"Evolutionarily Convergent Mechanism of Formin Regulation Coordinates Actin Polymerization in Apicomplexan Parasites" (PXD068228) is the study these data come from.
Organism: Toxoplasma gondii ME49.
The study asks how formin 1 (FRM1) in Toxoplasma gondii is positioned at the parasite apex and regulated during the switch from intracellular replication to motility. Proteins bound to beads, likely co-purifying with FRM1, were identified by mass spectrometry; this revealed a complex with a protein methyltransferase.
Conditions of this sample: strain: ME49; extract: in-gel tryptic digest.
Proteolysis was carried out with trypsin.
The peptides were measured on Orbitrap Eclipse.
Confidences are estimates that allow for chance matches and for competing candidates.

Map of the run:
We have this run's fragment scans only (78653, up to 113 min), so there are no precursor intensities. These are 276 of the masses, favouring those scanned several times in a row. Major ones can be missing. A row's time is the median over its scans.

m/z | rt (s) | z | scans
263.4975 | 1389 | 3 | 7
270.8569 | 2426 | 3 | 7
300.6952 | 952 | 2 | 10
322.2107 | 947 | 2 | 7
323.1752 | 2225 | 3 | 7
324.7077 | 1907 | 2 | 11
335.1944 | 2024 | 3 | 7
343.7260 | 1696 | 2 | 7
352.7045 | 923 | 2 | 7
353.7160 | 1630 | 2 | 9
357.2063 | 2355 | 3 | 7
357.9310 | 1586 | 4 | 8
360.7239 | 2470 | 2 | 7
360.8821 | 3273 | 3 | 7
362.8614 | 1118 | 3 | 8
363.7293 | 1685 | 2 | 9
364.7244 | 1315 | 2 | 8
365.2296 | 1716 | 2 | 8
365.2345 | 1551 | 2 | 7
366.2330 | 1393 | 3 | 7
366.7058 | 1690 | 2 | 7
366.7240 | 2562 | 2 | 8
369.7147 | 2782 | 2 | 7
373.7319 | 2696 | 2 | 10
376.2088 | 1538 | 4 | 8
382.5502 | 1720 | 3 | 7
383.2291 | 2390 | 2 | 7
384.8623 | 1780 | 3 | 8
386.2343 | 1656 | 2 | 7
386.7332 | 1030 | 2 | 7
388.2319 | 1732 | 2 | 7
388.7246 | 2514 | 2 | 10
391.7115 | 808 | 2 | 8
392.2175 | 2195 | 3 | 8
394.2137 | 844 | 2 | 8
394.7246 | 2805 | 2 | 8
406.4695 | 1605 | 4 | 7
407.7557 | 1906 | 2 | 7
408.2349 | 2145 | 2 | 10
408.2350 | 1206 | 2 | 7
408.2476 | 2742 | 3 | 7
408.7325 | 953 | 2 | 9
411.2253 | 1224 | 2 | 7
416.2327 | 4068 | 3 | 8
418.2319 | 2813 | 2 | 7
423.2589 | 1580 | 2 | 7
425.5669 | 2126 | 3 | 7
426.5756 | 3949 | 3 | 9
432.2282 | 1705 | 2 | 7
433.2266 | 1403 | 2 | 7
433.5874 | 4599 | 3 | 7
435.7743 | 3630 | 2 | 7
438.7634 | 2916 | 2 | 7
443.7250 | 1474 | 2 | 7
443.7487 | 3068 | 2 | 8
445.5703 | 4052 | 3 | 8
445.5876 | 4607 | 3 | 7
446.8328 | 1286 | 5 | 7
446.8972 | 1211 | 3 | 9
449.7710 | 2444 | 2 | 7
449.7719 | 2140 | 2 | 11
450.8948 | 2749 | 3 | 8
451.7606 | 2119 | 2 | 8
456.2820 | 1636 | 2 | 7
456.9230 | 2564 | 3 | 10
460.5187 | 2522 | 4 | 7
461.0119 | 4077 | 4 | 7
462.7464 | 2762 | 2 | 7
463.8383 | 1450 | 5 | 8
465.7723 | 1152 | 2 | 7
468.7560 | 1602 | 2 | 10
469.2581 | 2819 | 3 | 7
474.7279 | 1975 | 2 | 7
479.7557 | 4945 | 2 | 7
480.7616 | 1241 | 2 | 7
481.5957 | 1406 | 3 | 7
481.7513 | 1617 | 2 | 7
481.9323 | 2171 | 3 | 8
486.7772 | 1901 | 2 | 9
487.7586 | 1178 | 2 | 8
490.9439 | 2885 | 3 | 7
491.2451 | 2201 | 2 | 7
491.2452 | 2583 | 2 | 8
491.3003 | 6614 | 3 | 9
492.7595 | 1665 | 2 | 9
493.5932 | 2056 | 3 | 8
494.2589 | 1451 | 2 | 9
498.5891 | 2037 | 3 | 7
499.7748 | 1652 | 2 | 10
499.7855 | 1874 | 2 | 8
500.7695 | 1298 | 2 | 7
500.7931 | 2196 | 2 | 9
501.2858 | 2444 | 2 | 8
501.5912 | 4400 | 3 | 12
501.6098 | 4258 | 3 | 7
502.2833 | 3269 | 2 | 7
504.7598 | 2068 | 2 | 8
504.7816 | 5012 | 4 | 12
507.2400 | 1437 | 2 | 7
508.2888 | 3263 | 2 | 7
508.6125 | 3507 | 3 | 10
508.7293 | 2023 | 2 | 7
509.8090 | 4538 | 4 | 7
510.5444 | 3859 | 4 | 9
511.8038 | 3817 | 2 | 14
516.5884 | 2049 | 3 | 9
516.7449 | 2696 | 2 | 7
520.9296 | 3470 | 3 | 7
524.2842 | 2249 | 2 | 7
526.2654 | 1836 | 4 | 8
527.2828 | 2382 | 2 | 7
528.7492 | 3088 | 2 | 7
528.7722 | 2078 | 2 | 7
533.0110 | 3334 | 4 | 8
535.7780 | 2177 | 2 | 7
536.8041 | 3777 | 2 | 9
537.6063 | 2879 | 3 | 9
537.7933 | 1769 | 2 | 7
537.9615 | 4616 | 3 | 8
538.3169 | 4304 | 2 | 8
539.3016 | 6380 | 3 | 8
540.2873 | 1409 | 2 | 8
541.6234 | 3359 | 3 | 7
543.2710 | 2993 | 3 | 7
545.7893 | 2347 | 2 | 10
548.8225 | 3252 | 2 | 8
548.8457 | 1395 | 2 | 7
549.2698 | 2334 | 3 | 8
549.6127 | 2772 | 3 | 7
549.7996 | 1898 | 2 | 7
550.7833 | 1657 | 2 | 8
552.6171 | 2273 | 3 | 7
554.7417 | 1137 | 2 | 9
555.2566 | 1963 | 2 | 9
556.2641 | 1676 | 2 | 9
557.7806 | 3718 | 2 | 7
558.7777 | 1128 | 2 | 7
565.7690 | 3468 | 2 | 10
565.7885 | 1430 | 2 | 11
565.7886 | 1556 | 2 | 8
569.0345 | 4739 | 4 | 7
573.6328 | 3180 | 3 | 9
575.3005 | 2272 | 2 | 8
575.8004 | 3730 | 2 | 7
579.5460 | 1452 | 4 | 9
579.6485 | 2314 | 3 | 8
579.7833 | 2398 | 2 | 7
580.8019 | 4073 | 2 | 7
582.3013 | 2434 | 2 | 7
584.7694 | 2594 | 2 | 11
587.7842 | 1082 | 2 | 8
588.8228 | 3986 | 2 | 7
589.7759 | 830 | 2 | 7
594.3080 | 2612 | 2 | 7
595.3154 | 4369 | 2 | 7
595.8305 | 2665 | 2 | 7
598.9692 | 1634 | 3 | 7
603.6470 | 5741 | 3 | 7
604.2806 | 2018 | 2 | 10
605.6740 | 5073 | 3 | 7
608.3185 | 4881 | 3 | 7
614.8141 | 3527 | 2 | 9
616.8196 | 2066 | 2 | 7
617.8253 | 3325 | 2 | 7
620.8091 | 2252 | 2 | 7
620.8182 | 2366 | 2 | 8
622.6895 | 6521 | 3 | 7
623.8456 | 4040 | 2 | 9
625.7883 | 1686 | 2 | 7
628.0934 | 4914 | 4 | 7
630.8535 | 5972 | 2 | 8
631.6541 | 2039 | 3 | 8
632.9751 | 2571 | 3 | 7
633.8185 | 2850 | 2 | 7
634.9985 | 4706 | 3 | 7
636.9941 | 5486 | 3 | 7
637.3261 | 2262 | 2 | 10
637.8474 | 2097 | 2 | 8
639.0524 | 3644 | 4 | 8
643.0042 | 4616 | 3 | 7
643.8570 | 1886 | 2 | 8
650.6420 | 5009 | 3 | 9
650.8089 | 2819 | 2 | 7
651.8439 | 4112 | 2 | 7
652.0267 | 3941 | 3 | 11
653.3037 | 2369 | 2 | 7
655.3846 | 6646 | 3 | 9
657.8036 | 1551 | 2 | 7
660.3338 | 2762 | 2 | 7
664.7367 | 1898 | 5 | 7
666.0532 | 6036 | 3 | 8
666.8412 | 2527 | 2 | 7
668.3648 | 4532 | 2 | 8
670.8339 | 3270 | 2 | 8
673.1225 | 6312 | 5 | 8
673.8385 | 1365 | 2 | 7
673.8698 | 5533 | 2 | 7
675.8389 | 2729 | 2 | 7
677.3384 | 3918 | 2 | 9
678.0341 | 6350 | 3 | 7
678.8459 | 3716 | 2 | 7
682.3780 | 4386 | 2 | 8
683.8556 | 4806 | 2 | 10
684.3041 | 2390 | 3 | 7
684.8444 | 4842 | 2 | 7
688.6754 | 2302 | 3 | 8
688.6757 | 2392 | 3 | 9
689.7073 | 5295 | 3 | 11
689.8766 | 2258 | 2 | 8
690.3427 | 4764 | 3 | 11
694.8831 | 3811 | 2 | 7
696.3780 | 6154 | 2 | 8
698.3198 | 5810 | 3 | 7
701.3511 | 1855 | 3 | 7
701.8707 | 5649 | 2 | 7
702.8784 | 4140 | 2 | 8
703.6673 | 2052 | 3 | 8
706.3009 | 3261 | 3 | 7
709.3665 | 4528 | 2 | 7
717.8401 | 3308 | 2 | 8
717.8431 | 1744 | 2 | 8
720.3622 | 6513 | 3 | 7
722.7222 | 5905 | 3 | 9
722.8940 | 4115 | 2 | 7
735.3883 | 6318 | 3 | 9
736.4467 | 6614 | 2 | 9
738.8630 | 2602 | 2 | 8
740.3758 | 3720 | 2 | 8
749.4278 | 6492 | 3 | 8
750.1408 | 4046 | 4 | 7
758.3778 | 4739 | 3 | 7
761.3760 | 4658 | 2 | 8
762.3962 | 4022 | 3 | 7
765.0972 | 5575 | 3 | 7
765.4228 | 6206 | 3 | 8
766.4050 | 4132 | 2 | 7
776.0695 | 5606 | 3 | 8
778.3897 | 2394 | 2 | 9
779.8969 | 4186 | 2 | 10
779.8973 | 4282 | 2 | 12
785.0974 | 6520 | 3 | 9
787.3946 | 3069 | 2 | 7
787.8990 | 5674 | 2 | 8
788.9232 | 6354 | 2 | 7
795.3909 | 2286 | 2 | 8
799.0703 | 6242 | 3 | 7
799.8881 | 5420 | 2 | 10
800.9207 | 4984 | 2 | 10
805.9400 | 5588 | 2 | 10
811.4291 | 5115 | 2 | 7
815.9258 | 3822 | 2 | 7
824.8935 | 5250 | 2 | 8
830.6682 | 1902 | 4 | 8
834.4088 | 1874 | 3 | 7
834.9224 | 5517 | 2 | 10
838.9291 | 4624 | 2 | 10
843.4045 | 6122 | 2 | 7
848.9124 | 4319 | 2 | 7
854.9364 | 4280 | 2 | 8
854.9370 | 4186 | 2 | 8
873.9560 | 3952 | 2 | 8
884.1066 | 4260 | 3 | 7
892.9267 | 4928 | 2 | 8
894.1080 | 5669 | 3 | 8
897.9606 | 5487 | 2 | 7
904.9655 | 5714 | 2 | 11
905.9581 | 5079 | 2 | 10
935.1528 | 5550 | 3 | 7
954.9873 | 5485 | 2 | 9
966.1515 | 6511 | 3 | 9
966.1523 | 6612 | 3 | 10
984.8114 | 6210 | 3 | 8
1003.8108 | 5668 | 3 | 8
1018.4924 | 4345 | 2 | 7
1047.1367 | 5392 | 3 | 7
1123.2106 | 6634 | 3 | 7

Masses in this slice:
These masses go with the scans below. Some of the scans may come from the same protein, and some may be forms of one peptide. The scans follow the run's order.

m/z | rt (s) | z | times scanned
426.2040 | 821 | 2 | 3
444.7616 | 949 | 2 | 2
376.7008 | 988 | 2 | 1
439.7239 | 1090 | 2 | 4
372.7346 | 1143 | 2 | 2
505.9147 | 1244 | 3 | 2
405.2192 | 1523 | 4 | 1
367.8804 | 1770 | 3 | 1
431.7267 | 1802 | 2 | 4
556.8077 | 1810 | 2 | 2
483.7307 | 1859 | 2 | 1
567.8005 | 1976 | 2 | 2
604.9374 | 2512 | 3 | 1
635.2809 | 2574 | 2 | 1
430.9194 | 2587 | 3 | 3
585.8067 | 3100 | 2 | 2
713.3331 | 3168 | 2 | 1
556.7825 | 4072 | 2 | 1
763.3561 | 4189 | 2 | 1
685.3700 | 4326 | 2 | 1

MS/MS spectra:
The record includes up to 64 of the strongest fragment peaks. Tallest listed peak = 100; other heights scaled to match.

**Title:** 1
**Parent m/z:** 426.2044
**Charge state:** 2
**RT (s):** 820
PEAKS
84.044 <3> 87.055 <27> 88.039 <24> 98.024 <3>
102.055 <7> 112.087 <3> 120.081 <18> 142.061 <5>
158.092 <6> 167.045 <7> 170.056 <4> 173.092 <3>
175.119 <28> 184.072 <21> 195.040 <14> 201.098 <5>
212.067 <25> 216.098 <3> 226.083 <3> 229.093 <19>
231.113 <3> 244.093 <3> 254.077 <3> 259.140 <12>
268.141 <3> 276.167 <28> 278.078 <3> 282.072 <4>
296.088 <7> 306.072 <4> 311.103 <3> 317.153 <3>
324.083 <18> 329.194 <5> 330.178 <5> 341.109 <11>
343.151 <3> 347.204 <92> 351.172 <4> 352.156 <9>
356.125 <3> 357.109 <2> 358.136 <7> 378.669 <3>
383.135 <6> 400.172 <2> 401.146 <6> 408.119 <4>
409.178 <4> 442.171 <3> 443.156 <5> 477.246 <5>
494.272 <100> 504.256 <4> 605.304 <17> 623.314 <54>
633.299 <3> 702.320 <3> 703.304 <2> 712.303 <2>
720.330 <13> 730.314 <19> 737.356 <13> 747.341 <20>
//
Fragment ions:
E-H2O immonium 84.044
a1 87.055
E immonium 102.055
R-NH3 immonium 112.087
F immonium 120.081
y1-NH3 158.092
internal AT 173.092
y1 175.119
a2 201.098
b2-NH3 212.067
internal NE-CO 216.098
internal NE-H2O 226.083
b2 229.093
internal NE 244.093
y2-NH3 259.140
y2 276.167
y3-H2O 329.194
y3-NH3 330.178
b3-NH3 341.109
y3 347.204
b3 358.136
y4-NH3 477.246
y4 494.272
y5-H2O 605.304
y5 623.314
y6-NH3 720.330
y6 737.356
Proposed peptides:
* NNEFATR: very high, 99%
Protein: Ribosomal protein RPS4 (RPS4, A0A125YYJ1)

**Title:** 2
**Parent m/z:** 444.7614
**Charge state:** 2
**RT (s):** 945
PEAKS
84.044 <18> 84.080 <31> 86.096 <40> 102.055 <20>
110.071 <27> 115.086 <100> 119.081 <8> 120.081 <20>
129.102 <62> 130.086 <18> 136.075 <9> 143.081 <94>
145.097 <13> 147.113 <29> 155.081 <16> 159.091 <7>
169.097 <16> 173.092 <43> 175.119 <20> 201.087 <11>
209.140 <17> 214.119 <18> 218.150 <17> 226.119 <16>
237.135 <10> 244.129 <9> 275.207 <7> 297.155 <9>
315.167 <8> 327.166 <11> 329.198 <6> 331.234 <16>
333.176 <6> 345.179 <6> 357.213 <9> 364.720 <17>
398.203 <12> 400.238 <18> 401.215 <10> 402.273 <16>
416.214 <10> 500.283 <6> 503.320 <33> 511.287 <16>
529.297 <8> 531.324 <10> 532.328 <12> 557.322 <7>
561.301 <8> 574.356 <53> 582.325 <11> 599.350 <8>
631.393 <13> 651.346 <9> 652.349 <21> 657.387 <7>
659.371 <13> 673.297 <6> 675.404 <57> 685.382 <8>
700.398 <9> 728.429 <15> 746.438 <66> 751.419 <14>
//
Fragment ions:
K-NH3 immonium 84.080
L/I immonium 86.096
a2 115.086
y1-H2O 129.102
y1-NH3 130.086
b2 143.081
internal AT-CO 145.097
y1 147.113
internal AT-H2O 155.081
internal AT 173.092
b3 214.119
y2 218.150
internal AAT-H2O 226.119
internal AAT 244.129
b4-H2O 297.155
b4 315.167
y7-H2O²⁺ 329.198
y3 331.234
internal ATAT 345.179
internal ATAL 357.213
y8-H2O²⁺ 364.720
y9-H2O²⁺ 400.238
y4 402.273
y5 503.320
y6 574.356
y7-H2O 657.387
y7 675.404
y8-H2O 728.429
y8 746.438
Proposed peptides:
* AAATATALAK: very high, 99%
Protein: RNA helicase (TGME49_312280, A0A125YKC6)

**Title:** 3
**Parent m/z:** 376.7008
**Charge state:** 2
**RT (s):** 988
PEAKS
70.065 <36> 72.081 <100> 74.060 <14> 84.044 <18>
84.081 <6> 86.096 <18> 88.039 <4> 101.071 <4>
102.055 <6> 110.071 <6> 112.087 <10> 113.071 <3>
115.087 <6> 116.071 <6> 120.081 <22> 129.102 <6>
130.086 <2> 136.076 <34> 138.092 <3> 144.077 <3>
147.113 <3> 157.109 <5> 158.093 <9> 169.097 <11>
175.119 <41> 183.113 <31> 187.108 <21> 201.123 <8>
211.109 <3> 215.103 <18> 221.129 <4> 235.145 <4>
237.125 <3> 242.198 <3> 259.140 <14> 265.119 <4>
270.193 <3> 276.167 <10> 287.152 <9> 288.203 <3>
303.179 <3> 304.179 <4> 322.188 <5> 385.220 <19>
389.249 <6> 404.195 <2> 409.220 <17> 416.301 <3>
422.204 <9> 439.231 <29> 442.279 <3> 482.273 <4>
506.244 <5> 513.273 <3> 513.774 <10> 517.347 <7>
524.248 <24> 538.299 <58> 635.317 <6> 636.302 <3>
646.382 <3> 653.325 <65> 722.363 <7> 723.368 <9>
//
Fragment ions: nothing assigned
Proposed peptides: unknown

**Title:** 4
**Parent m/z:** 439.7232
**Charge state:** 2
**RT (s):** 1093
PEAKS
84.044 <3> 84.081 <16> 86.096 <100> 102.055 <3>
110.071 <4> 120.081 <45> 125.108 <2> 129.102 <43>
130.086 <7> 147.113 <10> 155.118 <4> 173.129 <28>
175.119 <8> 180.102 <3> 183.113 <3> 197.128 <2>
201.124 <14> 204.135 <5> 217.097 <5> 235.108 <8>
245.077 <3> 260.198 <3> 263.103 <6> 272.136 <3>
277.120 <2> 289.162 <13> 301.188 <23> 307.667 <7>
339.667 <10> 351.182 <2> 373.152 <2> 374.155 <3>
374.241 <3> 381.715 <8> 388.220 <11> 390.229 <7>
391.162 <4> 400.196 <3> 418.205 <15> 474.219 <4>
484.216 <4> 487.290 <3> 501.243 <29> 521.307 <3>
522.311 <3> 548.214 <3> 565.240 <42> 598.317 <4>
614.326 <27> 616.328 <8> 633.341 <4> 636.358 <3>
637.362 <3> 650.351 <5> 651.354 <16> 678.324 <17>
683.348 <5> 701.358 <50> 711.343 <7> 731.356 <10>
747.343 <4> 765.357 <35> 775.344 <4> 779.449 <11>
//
Fragment ions:
E-H2O immonium 84.044
L/I immonium 86.096
E immonium 102.055
a2 173.129
y1 175.119
b2-H2O 183.113
b2 201.124
y2-NH3 272.136
y2 289.162
y5-CH4SO²⁺ 307.667
y5²⁺ 339.667
y3-H2O 400.196
y3 418.205
y4-CH4SO 501.243
y4-NH3 548.214
y4 565.240
y5-CH4SO 614.326
y5 678.324
y6-CH4SO 701.358
y6-H2O 747.343
y6 765.357
Proposed peptides:
* LSIM[Oxidation]ENR: very high, 99%
Protein: Ribosomal protein RPS4 (RPS4, A0A125YYJ1)
Probably co-isolated: FDEVSPGK (2+), giving y1 147.113, y2 204.135, b2 263.103, y3 301.188, y4 388.220, y5 487.290, y6 616.328, y7 731.356

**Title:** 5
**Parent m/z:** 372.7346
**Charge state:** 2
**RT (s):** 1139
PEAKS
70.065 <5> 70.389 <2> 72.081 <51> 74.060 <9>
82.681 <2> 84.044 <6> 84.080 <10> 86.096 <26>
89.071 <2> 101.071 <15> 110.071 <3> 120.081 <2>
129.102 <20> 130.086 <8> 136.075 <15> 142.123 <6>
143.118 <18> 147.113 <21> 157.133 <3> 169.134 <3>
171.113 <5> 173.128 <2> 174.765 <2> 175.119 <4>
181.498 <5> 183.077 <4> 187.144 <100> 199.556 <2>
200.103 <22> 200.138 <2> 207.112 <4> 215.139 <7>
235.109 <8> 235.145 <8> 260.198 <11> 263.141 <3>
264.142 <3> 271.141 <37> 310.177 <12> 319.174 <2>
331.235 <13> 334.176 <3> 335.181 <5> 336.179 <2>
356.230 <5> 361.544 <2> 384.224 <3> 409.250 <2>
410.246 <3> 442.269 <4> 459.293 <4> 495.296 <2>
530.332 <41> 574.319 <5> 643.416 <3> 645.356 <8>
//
Fragment ions:
a1 74.060
Q-NH3 immonium 84.044
K-NH3 immonium 84.080
L/I immonium 86.096
Q immonium 101.071
y1-H2O 129.102
y1-NH3 130.086
y1 147.113
a2 187.144
internal AQ 200.103
b2 215.139
y2 260.198
internal AQA 271.141
y3 331.235
internal IAQA 384.224
y4-NH3 442.269
y4 459.293
y5 530.332
y6 643.416
Proposed peptides:
* TIAQALK: very high, 99%
Protein: RNA helicase (TGME49_312280, A0A125YKC6)

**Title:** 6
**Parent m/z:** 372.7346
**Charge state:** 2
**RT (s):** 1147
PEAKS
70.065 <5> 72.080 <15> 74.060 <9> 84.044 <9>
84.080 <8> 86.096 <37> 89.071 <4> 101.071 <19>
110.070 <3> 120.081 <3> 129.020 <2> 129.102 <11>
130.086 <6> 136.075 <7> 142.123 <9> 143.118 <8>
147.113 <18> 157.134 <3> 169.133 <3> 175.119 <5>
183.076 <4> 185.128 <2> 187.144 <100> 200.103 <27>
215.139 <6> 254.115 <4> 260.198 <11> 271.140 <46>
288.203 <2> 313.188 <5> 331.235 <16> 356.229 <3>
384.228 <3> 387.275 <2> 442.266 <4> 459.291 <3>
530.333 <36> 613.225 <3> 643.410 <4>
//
Same precursor as scan 5 and at about the same time. Recurring here: scan 5's b2, y1, y2, y3, y4, y5 and y6.
Fragment ions:
a1 74.060
Q-NH3 immonium 84.044
K-NH3 immonium 84.080
L/I immonium 86.096
Q immonium 101.071
y1-H2O 129.102
y1-NH3 130.086
y1 147.113
internal IA-CO 157.134
internal IA 185.128
a2 187.144
internal AQ 200.103
b2 215.139
y2 260.198
internal AQA 271.140
internal IAQ 313.188
y3 331.235
internal IAQA 384.228
y4-NH3 442.266
y4 459.291
y5 530.333
y6 643.410
Proposed peptides:
* TIAQALK: very high, 99%
Protein: RNA helicase (TGME49_312280, A0A125YKC6)

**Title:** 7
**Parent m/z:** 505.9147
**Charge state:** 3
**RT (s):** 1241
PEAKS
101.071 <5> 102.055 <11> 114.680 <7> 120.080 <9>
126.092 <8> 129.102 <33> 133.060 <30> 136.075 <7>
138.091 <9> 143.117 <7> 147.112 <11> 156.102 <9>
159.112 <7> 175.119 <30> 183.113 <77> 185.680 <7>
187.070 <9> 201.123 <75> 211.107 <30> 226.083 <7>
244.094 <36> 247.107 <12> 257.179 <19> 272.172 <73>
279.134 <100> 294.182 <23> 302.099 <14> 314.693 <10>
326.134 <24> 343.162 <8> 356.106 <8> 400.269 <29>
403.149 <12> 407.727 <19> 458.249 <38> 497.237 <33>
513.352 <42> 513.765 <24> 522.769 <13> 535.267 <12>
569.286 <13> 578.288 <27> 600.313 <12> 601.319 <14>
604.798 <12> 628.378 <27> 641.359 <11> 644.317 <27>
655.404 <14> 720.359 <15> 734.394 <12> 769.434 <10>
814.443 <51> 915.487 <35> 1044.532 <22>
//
Fragment ions:
Q immonium 101.071
a1 102.055
y1 175.119
internal GE 187.070
a2 201.123
b2-H2O 211.107
internal DQ 244.094
y4²⁺ 257.179
y2 272.172
internal GED 302.099
y5²⁺ 314.693
b3-H2O 326.134
internal VDQ 343.162
y3 400.269
internal TGED 403.149
y7²⁺ 407.727
y8²⁺ 458.249
y4 513.352
y9-H2O²⁺ 513.765
y9²⁺ 522.769
y10-NH3²⁺ 578.288
y5 628.378
y11²⁺ 644.317
y7 814.443
y8 915.487
y9 1044.532
Proposed peptides:
* EVDQETGEDLKPR: very high, 99%
Protein: RNA helicase (TGME49_312280, A0A125YKC6)

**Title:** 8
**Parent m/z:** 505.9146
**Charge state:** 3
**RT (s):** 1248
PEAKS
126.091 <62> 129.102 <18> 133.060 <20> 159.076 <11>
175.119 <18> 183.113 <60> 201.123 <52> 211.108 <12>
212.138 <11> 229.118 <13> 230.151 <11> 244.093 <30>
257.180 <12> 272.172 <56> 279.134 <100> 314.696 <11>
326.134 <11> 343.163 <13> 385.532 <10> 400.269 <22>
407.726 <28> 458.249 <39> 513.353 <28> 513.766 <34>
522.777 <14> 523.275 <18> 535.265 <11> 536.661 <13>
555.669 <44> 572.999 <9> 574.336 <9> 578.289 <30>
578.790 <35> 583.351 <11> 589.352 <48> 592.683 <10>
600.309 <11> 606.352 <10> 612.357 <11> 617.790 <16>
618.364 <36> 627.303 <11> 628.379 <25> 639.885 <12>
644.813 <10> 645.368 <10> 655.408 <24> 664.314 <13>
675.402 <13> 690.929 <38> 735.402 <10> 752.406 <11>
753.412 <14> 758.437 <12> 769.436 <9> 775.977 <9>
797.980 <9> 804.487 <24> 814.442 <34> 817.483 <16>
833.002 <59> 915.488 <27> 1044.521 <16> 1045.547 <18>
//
Same precursor as scan 7 and at about the same time. Shared peaks include that scan's y5, y5²⁺, y7, y7²⁺, y8, y8²⁺, y9 and y9²⁺.
Fragment ions:
y1 175.119
a2 201.123
b2-H2O 211.108
b2 229.118
y4²⁺ 257.180
y2 272.172
y5²⁺ 314.696
b3-H2O 326.134
internal VDQ 343.163
y3 400.269
y7²⁺ 407.726
y8²⁺ 458.249
y4 513.353
y9-H2O²⁺ 513.766
y9²⁺ 522.777
y9²⁺ M+1 523.275
y10-NH3²⁺ 578.289
y10-NH3²⁺ M+1 578.790
y5 628.379
y7 814.442
y8 915.488
y9 1044.521
Proposed peptides:
* EVDQETGEDLKPR: very high, 99%
Protein: RNA helicase (TGME49_312280, A0A125YKC6)

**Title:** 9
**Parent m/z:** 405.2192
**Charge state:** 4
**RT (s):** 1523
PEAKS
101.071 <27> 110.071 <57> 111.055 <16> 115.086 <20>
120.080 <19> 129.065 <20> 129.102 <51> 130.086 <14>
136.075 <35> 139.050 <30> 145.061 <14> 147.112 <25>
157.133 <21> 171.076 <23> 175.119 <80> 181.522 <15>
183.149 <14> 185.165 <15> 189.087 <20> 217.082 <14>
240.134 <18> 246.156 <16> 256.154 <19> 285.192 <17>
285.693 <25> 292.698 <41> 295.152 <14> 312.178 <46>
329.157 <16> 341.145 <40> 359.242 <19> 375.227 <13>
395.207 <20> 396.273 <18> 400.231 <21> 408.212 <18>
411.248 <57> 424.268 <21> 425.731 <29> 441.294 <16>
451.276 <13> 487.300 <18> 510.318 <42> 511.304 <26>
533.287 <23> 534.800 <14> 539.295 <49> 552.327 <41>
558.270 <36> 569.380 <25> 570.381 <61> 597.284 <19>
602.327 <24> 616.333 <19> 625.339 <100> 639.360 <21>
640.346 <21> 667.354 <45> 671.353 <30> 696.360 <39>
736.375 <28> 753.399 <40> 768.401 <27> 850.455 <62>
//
Fragment ions:
Q immonium 101.071
H immonium 110.071
y1 175.119
a2 189.087
b2 217.082
y2-NH3 295.152
y2 312.178
internal DGR 329.157
internal PQD 341.145
y3 411.248
internal GRPI 424.268
y7²⁺ 425.731
y4 510.318
y5 625.339
b6 640.346
y6-NH3 736.375
y6 753.399
b7 768.401
y7 850.455
Proposed peptides:
* TDGRPIQPQDVVHR: very high, 99%
Protein: RNA helicase (TGME49_312280, A0A125YKC6)

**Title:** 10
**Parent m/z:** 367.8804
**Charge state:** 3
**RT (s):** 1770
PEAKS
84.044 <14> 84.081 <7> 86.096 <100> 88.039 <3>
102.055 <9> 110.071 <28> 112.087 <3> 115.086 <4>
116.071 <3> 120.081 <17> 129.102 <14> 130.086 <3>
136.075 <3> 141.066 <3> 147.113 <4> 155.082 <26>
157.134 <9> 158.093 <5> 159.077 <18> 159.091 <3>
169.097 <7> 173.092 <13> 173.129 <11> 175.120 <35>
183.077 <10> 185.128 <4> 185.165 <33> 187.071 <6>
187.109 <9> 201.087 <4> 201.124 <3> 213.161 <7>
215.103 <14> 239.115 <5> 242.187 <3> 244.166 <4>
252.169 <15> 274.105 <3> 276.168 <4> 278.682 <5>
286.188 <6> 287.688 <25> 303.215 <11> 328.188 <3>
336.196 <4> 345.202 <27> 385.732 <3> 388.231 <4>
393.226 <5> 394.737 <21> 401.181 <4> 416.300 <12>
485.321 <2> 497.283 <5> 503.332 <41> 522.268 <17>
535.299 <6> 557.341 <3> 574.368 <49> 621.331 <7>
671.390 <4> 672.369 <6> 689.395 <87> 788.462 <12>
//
Fragment ions:
E-H2O immonium 84.044
K-NH3 immonium 84.081
L/I immonium 86.096
D immonium 88.039
a1 102.055
R-NH3 immonium 112.087
internal AS-H2O 141.066
internal AL-CO 157.134
y1-NH3 158.093
internal AS 159.077
a2 173.092
internal SL-CO 173.129
y1 175.120
b2-H2O 183.077
internal AL 185.128
internal LV-CO 185.165
internal DA 187.071
internal VD-CO 187.109
b2 201.087
internal SL 201.124
internal LV 213.161
internal VD 215.103
internal LK 242.187
y4²⁺ 252.169
internal DAS 274.105
y5-H2O²⁺ 278.682
y2-NH3 286.188
y5²⁺ 287.688
y2 303.215
internal LVD 328.188
y6-H2O²⁺ 336.196
y6²⁺ 345.202
y7-H2O²⁺ 385.732
y7²⁺ 394.737
y3 416.300
y4-H2O 485.321
y4 503.332
y5-NH3 557.341
y5 574.368
y6-H2O 671.390
y6-NH3 672.369
y6 689.395
y7 788.462
Proposed peptides:
* EALVDASLKR: very high, 99%
Protein: RNA helicase (TGME49_312280, A0A125YKC6)

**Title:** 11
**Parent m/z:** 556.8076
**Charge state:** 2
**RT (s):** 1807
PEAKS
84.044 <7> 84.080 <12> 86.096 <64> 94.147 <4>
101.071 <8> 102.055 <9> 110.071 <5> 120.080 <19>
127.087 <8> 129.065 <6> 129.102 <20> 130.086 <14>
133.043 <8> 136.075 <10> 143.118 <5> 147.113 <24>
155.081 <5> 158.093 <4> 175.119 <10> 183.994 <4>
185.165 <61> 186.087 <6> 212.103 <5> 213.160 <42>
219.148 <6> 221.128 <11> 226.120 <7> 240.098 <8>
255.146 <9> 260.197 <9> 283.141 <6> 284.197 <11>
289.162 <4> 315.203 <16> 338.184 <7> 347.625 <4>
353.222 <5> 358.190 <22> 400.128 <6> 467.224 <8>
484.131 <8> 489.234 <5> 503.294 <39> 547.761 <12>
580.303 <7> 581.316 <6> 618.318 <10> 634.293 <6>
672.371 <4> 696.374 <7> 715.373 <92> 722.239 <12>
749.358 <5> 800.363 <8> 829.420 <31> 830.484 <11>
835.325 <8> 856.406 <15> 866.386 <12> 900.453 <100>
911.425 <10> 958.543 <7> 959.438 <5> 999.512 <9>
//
Fragment ions:
L/I immonium 86.096
y1-NH3 158.093
y1 175.119
a2 185.165
internal AN 186.087
internal NP 212.103
b2 213.160
internal ANP 283.141
b3 284.197
y7²⁺ 358.190
y5 503.294
y6 618.318
y7 715.373
y8 829.420
y9 900.453
y10 999.512
Proposed peptides:
* IVANPDGSLAR: very high, 99%
Protein: RNA helicase (TGME49_312280, A0A125YKC6)

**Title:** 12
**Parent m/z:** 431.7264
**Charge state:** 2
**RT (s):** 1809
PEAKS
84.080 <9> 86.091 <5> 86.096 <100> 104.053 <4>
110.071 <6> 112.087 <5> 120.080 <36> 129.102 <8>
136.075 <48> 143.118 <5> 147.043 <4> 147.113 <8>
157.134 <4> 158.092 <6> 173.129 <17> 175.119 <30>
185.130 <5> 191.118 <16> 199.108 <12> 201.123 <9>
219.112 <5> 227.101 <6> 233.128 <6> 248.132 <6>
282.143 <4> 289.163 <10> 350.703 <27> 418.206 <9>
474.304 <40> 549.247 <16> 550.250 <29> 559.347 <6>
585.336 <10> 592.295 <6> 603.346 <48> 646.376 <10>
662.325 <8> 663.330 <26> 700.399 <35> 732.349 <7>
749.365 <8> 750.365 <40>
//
Against scan 4, the neutral mass is about 15.99 Da lighter. Recurring here: that scan's b2, y1, y2 and y3. Shifted by that mass: that scan's y4 to 549.247, y5 to 662.325, y6 to 749.365.
Fragment ions:
L/I immonium 86.096
M immonium 104.053
R-NH3 immonium 112.087
y1-NH3 158.092
a2 173.129
y1 175.119
b2 201.123
y2 289.163
y3 418.206
y4 549.247
y5 662.325
y6 749.365
Proposed peptides:
* LSIMENR: very high, 99%
Protein: Ribosomal protein RPS4 (RPS4, A0A125YYJ1)

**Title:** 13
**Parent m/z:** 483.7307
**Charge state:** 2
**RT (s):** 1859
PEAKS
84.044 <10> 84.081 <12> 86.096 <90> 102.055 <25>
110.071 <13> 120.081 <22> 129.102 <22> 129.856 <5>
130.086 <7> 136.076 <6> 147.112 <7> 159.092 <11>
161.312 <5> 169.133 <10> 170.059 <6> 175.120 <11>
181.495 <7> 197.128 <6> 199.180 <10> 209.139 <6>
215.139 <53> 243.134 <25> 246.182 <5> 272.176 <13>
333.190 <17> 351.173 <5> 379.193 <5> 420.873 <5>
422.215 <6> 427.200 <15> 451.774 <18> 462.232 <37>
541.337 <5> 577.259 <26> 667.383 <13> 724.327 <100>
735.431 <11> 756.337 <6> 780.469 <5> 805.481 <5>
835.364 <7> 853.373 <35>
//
Fragment ions:
E-H2O immonium 84.044
L/I immonium 86.096
E immonium 102.055
F immonium 120.081
y1 175.120
a2 215.139
b2 243.134
y3 333.190
y4 462.232
y5 577.259
y6 724.327
y7-H2O 835.364
y7 853.373
Proposed peptides:
* LEFDEGTR: very high, 99%
Protein: RNA helicase (TGME49_312280, A0A125YKC6)

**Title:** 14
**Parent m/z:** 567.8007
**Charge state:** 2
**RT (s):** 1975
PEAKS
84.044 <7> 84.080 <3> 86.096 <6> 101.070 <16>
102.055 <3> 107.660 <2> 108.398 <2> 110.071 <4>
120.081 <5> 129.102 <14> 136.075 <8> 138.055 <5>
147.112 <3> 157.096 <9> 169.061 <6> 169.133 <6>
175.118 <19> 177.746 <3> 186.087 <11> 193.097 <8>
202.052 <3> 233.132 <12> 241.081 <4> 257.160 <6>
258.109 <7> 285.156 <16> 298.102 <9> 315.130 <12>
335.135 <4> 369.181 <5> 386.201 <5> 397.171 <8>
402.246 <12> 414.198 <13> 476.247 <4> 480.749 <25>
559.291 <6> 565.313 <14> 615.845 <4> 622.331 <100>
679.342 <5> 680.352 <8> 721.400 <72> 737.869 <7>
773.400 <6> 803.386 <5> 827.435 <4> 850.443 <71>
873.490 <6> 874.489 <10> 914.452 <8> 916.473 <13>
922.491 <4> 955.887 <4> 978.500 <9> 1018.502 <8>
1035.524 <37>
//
Fragment ions:
E-H2O immonium 84.044
L/I immonium 86.096
Q immonium 101.070
E immonium 102.055
a2 129.102
Y immonium 136.075
b2 157.096
y1 175.118
internal GQ 186.087
a3 257.160
internal QE 258.109
b3 285.156
internal GQE 315.130
internal GYN 335.135
a4 386.201
b4-NH3 397.171
y3 402.246
b4 414.198
y8-H2O²⁺ 480.749
precursor-NH3²⁺ 559.291
y4 565.313
y5 622.331
y6 721.400
y7 850.443
y8 978.500
y9-NH3 1018.502
y9 1035.524
Proposed peptides:
* VGQEVGYNIR: very high, 99%
Protein: RNA helicase (TGME49_312280, A0A125YKC6)

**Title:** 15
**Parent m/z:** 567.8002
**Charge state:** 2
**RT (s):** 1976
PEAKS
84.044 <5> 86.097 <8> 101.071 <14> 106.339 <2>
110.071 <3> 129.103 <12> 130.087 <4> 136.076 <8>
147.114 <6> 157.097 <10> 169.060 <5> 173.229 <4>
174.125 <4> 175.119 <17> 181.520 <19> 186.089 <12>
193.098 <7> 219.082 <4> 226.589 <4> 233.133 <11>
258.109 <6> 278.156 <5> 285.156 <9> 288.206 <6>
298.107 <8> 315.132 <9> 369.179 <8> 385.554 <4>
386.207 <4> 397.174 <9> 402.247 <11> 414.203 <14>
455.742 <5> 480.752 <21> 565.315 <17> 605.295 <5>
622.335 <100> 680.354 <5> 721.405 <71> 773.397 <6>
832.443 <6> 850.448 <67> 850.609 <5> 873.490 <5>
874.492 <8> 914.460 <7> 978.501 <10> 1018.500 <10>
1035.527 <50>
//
The same precursor as scan 14 and at about the same time. Recurring here: scan 14's y1, y3, y4, y5, y6, y7, y8 and y9.
Fragment ions:
E-H2O immonium 84.044
L/I immonium 86.097
Q immonium 101.071
a2 129.103
Y immonium 136.076
b2 157.097
y1 175.119
internal GQ 186.089
internal QE 258.109
b3 285.156
y2 288.206
internal GQE 315.132
a4 386.207
b4-NH3 397.174
y3 402.247
b4 414.203
y8-H2O²⁺ 480.752
y4 565.315
y5-NH3 605.295
y5 622.335
y6 721.405
y7-H2O 832.443
y7 850.448
y8 978.501
y9-NH3 1018.500
y9 1035.527
Proposed peptides:
* VGQEVGYNIR: very high, 99%
Protein: RNA helicase (TGME49_312280, A0A125YKC6)

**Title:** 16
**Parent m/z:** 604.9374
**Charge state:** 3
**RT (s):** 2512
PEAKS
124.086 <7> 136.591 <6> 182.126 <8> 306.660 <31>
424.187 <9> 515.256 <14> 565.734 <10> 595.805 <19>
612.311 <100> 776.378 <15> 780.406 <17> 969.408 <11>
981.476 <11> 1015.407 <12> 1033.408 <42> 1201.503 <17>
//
Fragment ions:
y6²⁺ 306.660
y5 515.256
b9²⁺ 565.734
y6 612.311
y8 780.406
b8-CH4SO 969.408
b8-H2O 1015.407
b8 1033.408
b10 1201.503
Proposed peptides:
* DM[Oxidation]SRPWEDPAPGPGER: high, 90%
Protein: RNA helicase (TGME49_312280, A0A125YKC6)

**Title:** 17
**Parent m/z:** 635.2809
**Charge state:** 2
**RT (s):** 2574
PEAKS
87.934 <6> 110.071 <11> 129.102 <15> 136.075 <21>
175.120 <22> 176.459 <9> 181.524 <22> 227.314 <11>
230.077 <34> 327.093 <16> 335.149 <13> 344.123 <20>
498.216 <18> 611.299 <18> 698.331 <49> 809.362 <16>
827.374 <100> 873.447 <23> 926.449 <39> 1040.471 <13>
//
Fragment ions:
Y immonium 136.075
y1 175.120
b2 230.077
b3-NH3 327.093
y2 335.149
b3 344.123
y3 498.216
y4 611.299
y5 698.331
y6-H2O 809.362
y6 827.374
y7 926.449
Proposed peptides:
* DNNVESLYC[Carbamidomethyl]R: very high, 99%
Protein: RNA helicase (TGME49_312280, A0A125YKC6)

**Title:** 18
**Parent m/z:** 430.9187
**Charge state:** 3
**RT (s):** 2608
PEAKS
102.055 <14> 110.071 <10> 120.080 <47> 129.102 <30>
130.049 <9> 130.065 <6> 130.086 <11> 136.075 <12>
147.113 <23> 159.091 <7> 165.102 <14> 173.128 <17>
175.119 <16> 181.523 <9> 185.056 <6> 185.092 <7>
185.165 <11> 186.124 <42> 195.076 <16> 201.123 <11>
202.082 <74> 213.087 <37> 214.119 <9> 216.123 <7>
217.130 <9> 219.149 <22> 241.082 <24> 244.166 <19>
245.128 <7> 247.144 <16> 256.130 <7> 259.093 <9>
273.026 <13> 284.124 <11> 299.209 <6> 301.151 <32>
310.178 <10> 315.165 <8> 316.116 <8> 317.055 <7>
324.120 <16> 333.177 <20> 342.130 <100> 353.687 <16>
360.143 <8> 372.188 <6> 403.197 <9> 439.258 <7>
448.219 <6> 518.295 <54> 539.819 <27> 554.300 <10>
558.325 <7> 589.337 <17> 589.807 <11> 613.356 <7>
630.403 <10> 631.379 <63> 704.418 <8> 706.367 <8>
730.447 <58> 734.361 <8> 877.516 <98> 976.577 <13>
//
Fragment ions:
E immonium 102.055
F immonium 120.080
y1-H2O 129.102
y1-NH3 130.086
y1 147.113
a2 173.128
b2 201.123
internal IGK 299.209
internal SNV 301.151
b3 315.165
y3 333.177
internal GKGE 372.188
y8²⁺ 439.258
internal SNVF 448.219
y5 518.295
y11²⁺ 589.337
y6 631.379
y7 730.447
y8 877.516
y9 976.577
Proposed peptides:
* ISNVFVIGKGEK: very high, 99%
Protein: Ribosomal protein RPS4 (RPS4, A0A125YYJ1)

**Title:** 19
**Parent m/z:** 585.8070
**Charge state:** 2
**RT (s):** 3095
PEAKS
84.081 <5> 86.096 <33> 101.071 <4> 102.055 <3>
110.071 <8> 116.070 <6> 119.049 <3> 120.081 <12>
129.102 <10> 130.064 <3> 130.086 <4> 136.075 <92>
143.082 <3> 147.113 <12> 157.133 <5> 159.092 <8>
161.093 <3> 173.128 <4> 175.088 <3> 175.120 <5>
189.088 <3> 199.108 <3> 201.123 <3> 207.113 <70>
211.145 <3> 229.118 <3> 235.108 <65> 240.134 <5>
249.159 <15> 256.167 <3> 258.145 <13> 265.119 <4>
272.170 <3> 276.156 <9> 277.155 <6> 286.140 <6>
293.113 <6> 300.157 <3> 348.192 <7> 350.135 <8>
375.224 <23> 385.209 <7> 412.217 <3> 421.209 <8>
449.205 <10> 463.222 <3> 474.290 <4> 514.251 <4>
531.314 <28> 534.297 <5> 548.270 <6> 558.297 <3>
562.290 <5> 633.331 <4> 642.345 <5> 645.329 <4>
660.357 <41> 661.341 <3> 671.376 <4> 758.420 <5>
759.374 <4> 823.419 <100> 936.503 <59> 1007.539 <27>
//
Fragment ions:
K-NH3 immonium 84.081
L/I immonium 86.096
E immonium 102.055
y1-H2O 129.102
y1-NH3 130.086
Y immonium 136.075
y1 147.113
internal VE-CO 201.123
a2 207.113
internal VE 229.118
b2 235.108
internal IY-CO 249.159
internal GVV 256.167
y2-H2O 258.145
internal YE-CO 265.119
y2 276.156
internal IY 277.155
internal EGV 286.140
internal YE 293.113
b3 348.192
internal YEG 350.135
y3 375.224
internal EGVV 385.209
y7²⁺ 412.217
internal YEGV 449.205
internal IYEG 463.222
y4 474.290
y5 531.314
y6-H2O 642.345
y6 660.357
y7 823.419
y8 936.503
y9 1007.539
Proposed peptides:
* YAIYEGVVEK: very high, 99%
Protein: RNA helicase (TGME49_312280, A0A125YKC6)

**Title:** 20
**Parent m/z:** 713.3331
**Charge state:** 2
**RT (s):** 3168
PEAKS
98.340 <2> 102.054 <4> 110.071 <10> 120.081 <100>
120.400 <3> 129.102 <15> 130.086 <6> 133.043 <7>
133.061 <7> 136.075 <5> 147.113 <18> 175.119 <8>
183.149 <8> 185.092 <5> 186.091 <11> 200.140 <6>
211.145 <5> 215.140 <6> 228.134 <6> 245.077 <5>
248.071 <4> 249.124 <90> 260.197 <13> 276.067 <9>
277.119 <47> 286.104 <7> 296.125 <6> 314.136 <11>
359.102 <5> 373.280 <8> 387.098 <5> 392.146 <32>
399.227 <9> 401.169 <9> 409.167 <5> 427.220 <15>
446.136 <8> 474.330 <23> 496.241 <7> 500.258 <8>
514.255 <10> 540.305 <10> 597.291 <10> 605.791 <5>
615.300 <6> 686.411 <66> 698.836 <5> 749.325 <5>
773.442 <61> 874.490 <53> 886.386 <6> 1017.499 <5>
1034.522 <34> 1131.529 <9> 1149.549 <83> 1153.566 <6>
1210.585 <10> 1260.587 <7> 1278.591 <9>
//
Fragment ions:
E immonium 102.054
F immonium 120.081
y1-H2O 129.102
y1-NH3 130.086
C(cam) immonium 133.043
y1 147.113
internal SP 185.092
internal TI 215.140
internal ED 245.077
internal DC[Carbamidomethyl]-CO 248.071
a2 249.124
y2 260.197
internal DC[Carbamidomethyl] 276.067
b2 277.119
internal PDT-H2O 296.125
internal PDT 314.136
y3 373.280
b3 392.146
internal TSPD 401.169
internal PDTI 427.220
y4 474.330
internal PDTII 540.305
y6 686.411
y7 773.442
y8 874.490
y9-NH3 1017.499
y9 1034.522
y10-H2O 1131.529
y10 1149.549
y11-H2O 1260.587
y11 1278.591
Proposed peptides:
* FEDC[Carbamidomethyl]TSPDTIIK: very high, 99%
Protein: RNA helicase (TGME49_312280, A0A125YKC6)

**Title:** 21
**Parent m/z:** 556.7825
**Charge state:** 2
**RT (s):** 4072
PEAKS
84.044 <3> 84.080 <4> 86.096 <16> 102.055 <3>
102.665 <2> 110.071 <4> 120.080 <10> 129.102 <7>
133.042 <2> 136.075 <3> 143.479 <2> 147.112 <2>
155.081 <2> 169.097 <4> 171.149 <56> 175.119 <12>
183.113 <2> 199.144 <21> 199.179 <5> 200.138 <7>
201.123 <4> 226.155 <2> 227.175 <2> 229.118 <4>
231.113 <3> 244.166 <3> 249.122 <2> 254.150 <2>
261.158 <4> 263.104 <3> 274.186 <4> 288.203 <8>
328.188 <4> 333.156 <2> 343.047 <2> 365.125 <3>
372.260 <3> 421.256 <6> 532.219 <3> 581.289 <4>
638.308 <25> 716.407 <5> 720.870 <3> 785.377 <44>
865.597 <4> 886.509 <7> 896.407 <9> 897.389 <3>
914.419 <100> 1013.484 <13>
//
Fragment ions:
E-H2O immonium 84.044
E immonium 102.055
F immonium 120.080
C(cam) immonium 133.042
a2 171.149
y1 175.119
b2 199.144
internal VE-CO 201.123
internal VE 229.118
y2 274.186
b3 328.188
internal FGC[Carbamidomethyl] 365.125
y3 421.256
y4 581.289
y5 638.308
y6 785.377
y7-H2O 896.407
y7-NH3 897.389
y7 914.419
y8 1013.484
Proposed peptides:
* VVEFGC[Carbamidomethyl]FVR: very high, 99%
Protein: RNA helicase (TGME49_312280, A0A125YKC6)

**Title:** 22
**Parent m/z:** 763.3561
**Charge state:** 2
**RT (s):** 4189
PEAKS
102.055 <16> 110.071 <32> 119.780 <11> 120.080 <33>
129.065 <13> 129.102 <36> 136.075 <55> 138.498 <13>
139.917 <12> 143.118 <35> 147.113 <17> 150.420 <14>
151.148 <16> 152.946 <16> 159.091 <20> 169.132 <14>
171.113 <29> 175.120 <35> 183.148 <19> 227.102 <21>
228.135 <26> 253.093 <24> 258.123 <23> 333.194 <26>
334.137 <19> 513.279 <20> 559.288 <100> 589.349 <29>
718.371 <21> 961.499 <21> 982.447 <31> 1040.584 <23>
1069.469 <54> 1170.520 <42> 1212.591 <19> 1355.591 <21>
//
Fragment ions:
E immonium 102.055
y1-H2O 129.102
Y immonium 136.075
a2 143.118
y1 147.113
W immonium 159.091
b2 171.113
internal PE 227.102
b3 228.135
y2 333.194
y4 559.288
y7 982.447
y8 1069.469
y9 1170.520
y11 1355.591
Proposed peptides:
* GLGQTSYEMPEWK: very high, 99%
Protein: RNA helicase (TGME49_312280, A0A125YKC6)

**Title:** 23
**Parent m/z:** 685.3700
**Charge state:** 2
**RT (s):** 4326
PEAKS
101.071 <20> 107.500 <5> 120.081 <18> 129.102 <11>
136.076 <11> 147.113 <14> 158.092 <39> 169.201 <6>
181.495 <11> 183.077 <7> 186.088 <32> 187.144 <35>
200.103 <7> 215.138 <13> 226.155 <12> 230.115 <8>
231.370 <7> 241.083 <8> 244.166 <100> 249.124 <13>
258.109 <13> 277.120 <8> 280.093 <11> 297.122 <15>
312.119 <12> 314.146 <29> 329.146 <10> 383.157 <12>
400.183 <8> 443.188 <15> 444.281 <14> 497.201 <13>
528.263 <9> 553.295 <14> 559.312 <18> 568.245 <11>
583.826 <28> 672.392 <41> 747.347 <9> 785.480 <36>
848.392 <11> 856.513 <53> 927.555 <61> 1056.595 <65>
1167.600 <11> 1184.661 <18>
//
Fragment ions:
Q immonium 101.071
y1-H2O 129.102
y1 147.113
a2 158.092
b2 186.088
internal AQ 200.103
y2-H2O 226.155
internal QE-CO 230.115
y2 244.166
internal QE 258.109
b3-NH3 297.122
b3 314.146
internal AQE 329.146
internal AQEA 400.183
b4 443.188
y4 444.281
b5-NH3 497.201
y5 559.312
b6-NH3 568.245
y11-H2O²⁺ 583.826
y6 672.392
y7 785.480
y8 856.513
y9 927.555
y10 1056.595
y11 1184.661
Proposed peptides:
* NAQEAAILDSIPK: very high, 99%
Protein: RNA helicase (TGME49_312280, A0A125YKC6)

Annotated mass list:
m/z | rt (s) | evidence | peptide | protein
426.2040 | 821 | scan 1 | NNEFATR | RPS4
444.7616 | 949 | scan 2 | AAATATALAK | RNA helicase (A0A125YKC6)
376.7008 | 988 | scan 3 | unassigned | -
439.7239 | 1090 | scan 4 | LSIM[Oxidation]ENR | RPS4
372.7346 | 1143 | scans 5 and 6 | TIAQALK | RNA helicase (A0A125YKC6)
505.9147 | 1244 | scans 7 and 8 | EVDQETGEDLKPR | RNA helicase (A0A125YKC6)
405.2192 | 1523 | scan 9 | TDGRPIQPQDVVHR | RNA helicase (A0A125YKC6)
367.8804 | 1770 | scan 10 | EALVDASLKR | RNA helicase (A0A125YKC6)
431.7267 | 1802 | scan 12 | LSIMENR | RPS4
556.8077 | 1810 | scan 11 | IVANPDGSLAR | RNA helicase (A0A125YKC6)
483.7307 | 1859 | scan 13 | LEFDEGTR | RNA helicase (A0A125YKC6)
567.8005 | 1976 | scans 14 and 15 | VGQEVGYNIR | RNA helicase (A0A125YKC6)
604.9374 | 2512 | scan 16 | DM[Oxidation]SRPWEDPAPGPGER | RNA helicase (A0A125YKC6)
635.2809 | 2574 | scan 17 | DNNVESLYC[Carbamidomethyl]R | RNA helicase (A0A125YKC6)
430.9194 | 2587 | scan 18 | ISNVFVIGKGEK | RPS4
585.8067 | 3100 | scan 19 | YAIYEGVVEK | RNA helicase (A0A125YKC6)
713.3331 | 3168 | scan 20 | FEDC[Carbamidomethyl]TSPDTIIK | RNA helicase (A0A125YKC6)
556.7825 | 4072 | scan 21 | VVEFGC[Carbamidomethyl]FVR | RNA helicase (A0A125YKC6)
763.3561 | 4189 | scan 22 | GLGQTSYEMPEWK | RNA helicase (A0A125YKC6)
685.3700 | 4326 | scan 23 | NAQEAAILDSIPK | RNA helicase (A0A125YKC6)

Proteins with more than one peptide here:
- Scans 1, 4, 12 and 18: 3 peptides of Ribosomal protein RPS4 (RPS4, A0A125YYJ1). These scans cover residues 264-282 and 295-301 of its 312 residues.
- Scans 2, 5, 6, 7, 8, 9, 10, 11, 13, 14, 15, 16, 17, 19, 20, 21, 22 and 23: 15 peptides of RNA helicase (TGME49_312280, A0A125YKC6). These scans cover residues 240-266, 278-291, 313-325, 368-377, 451-471, 478-526, 625-646 and 656-665 of its 1206 residues.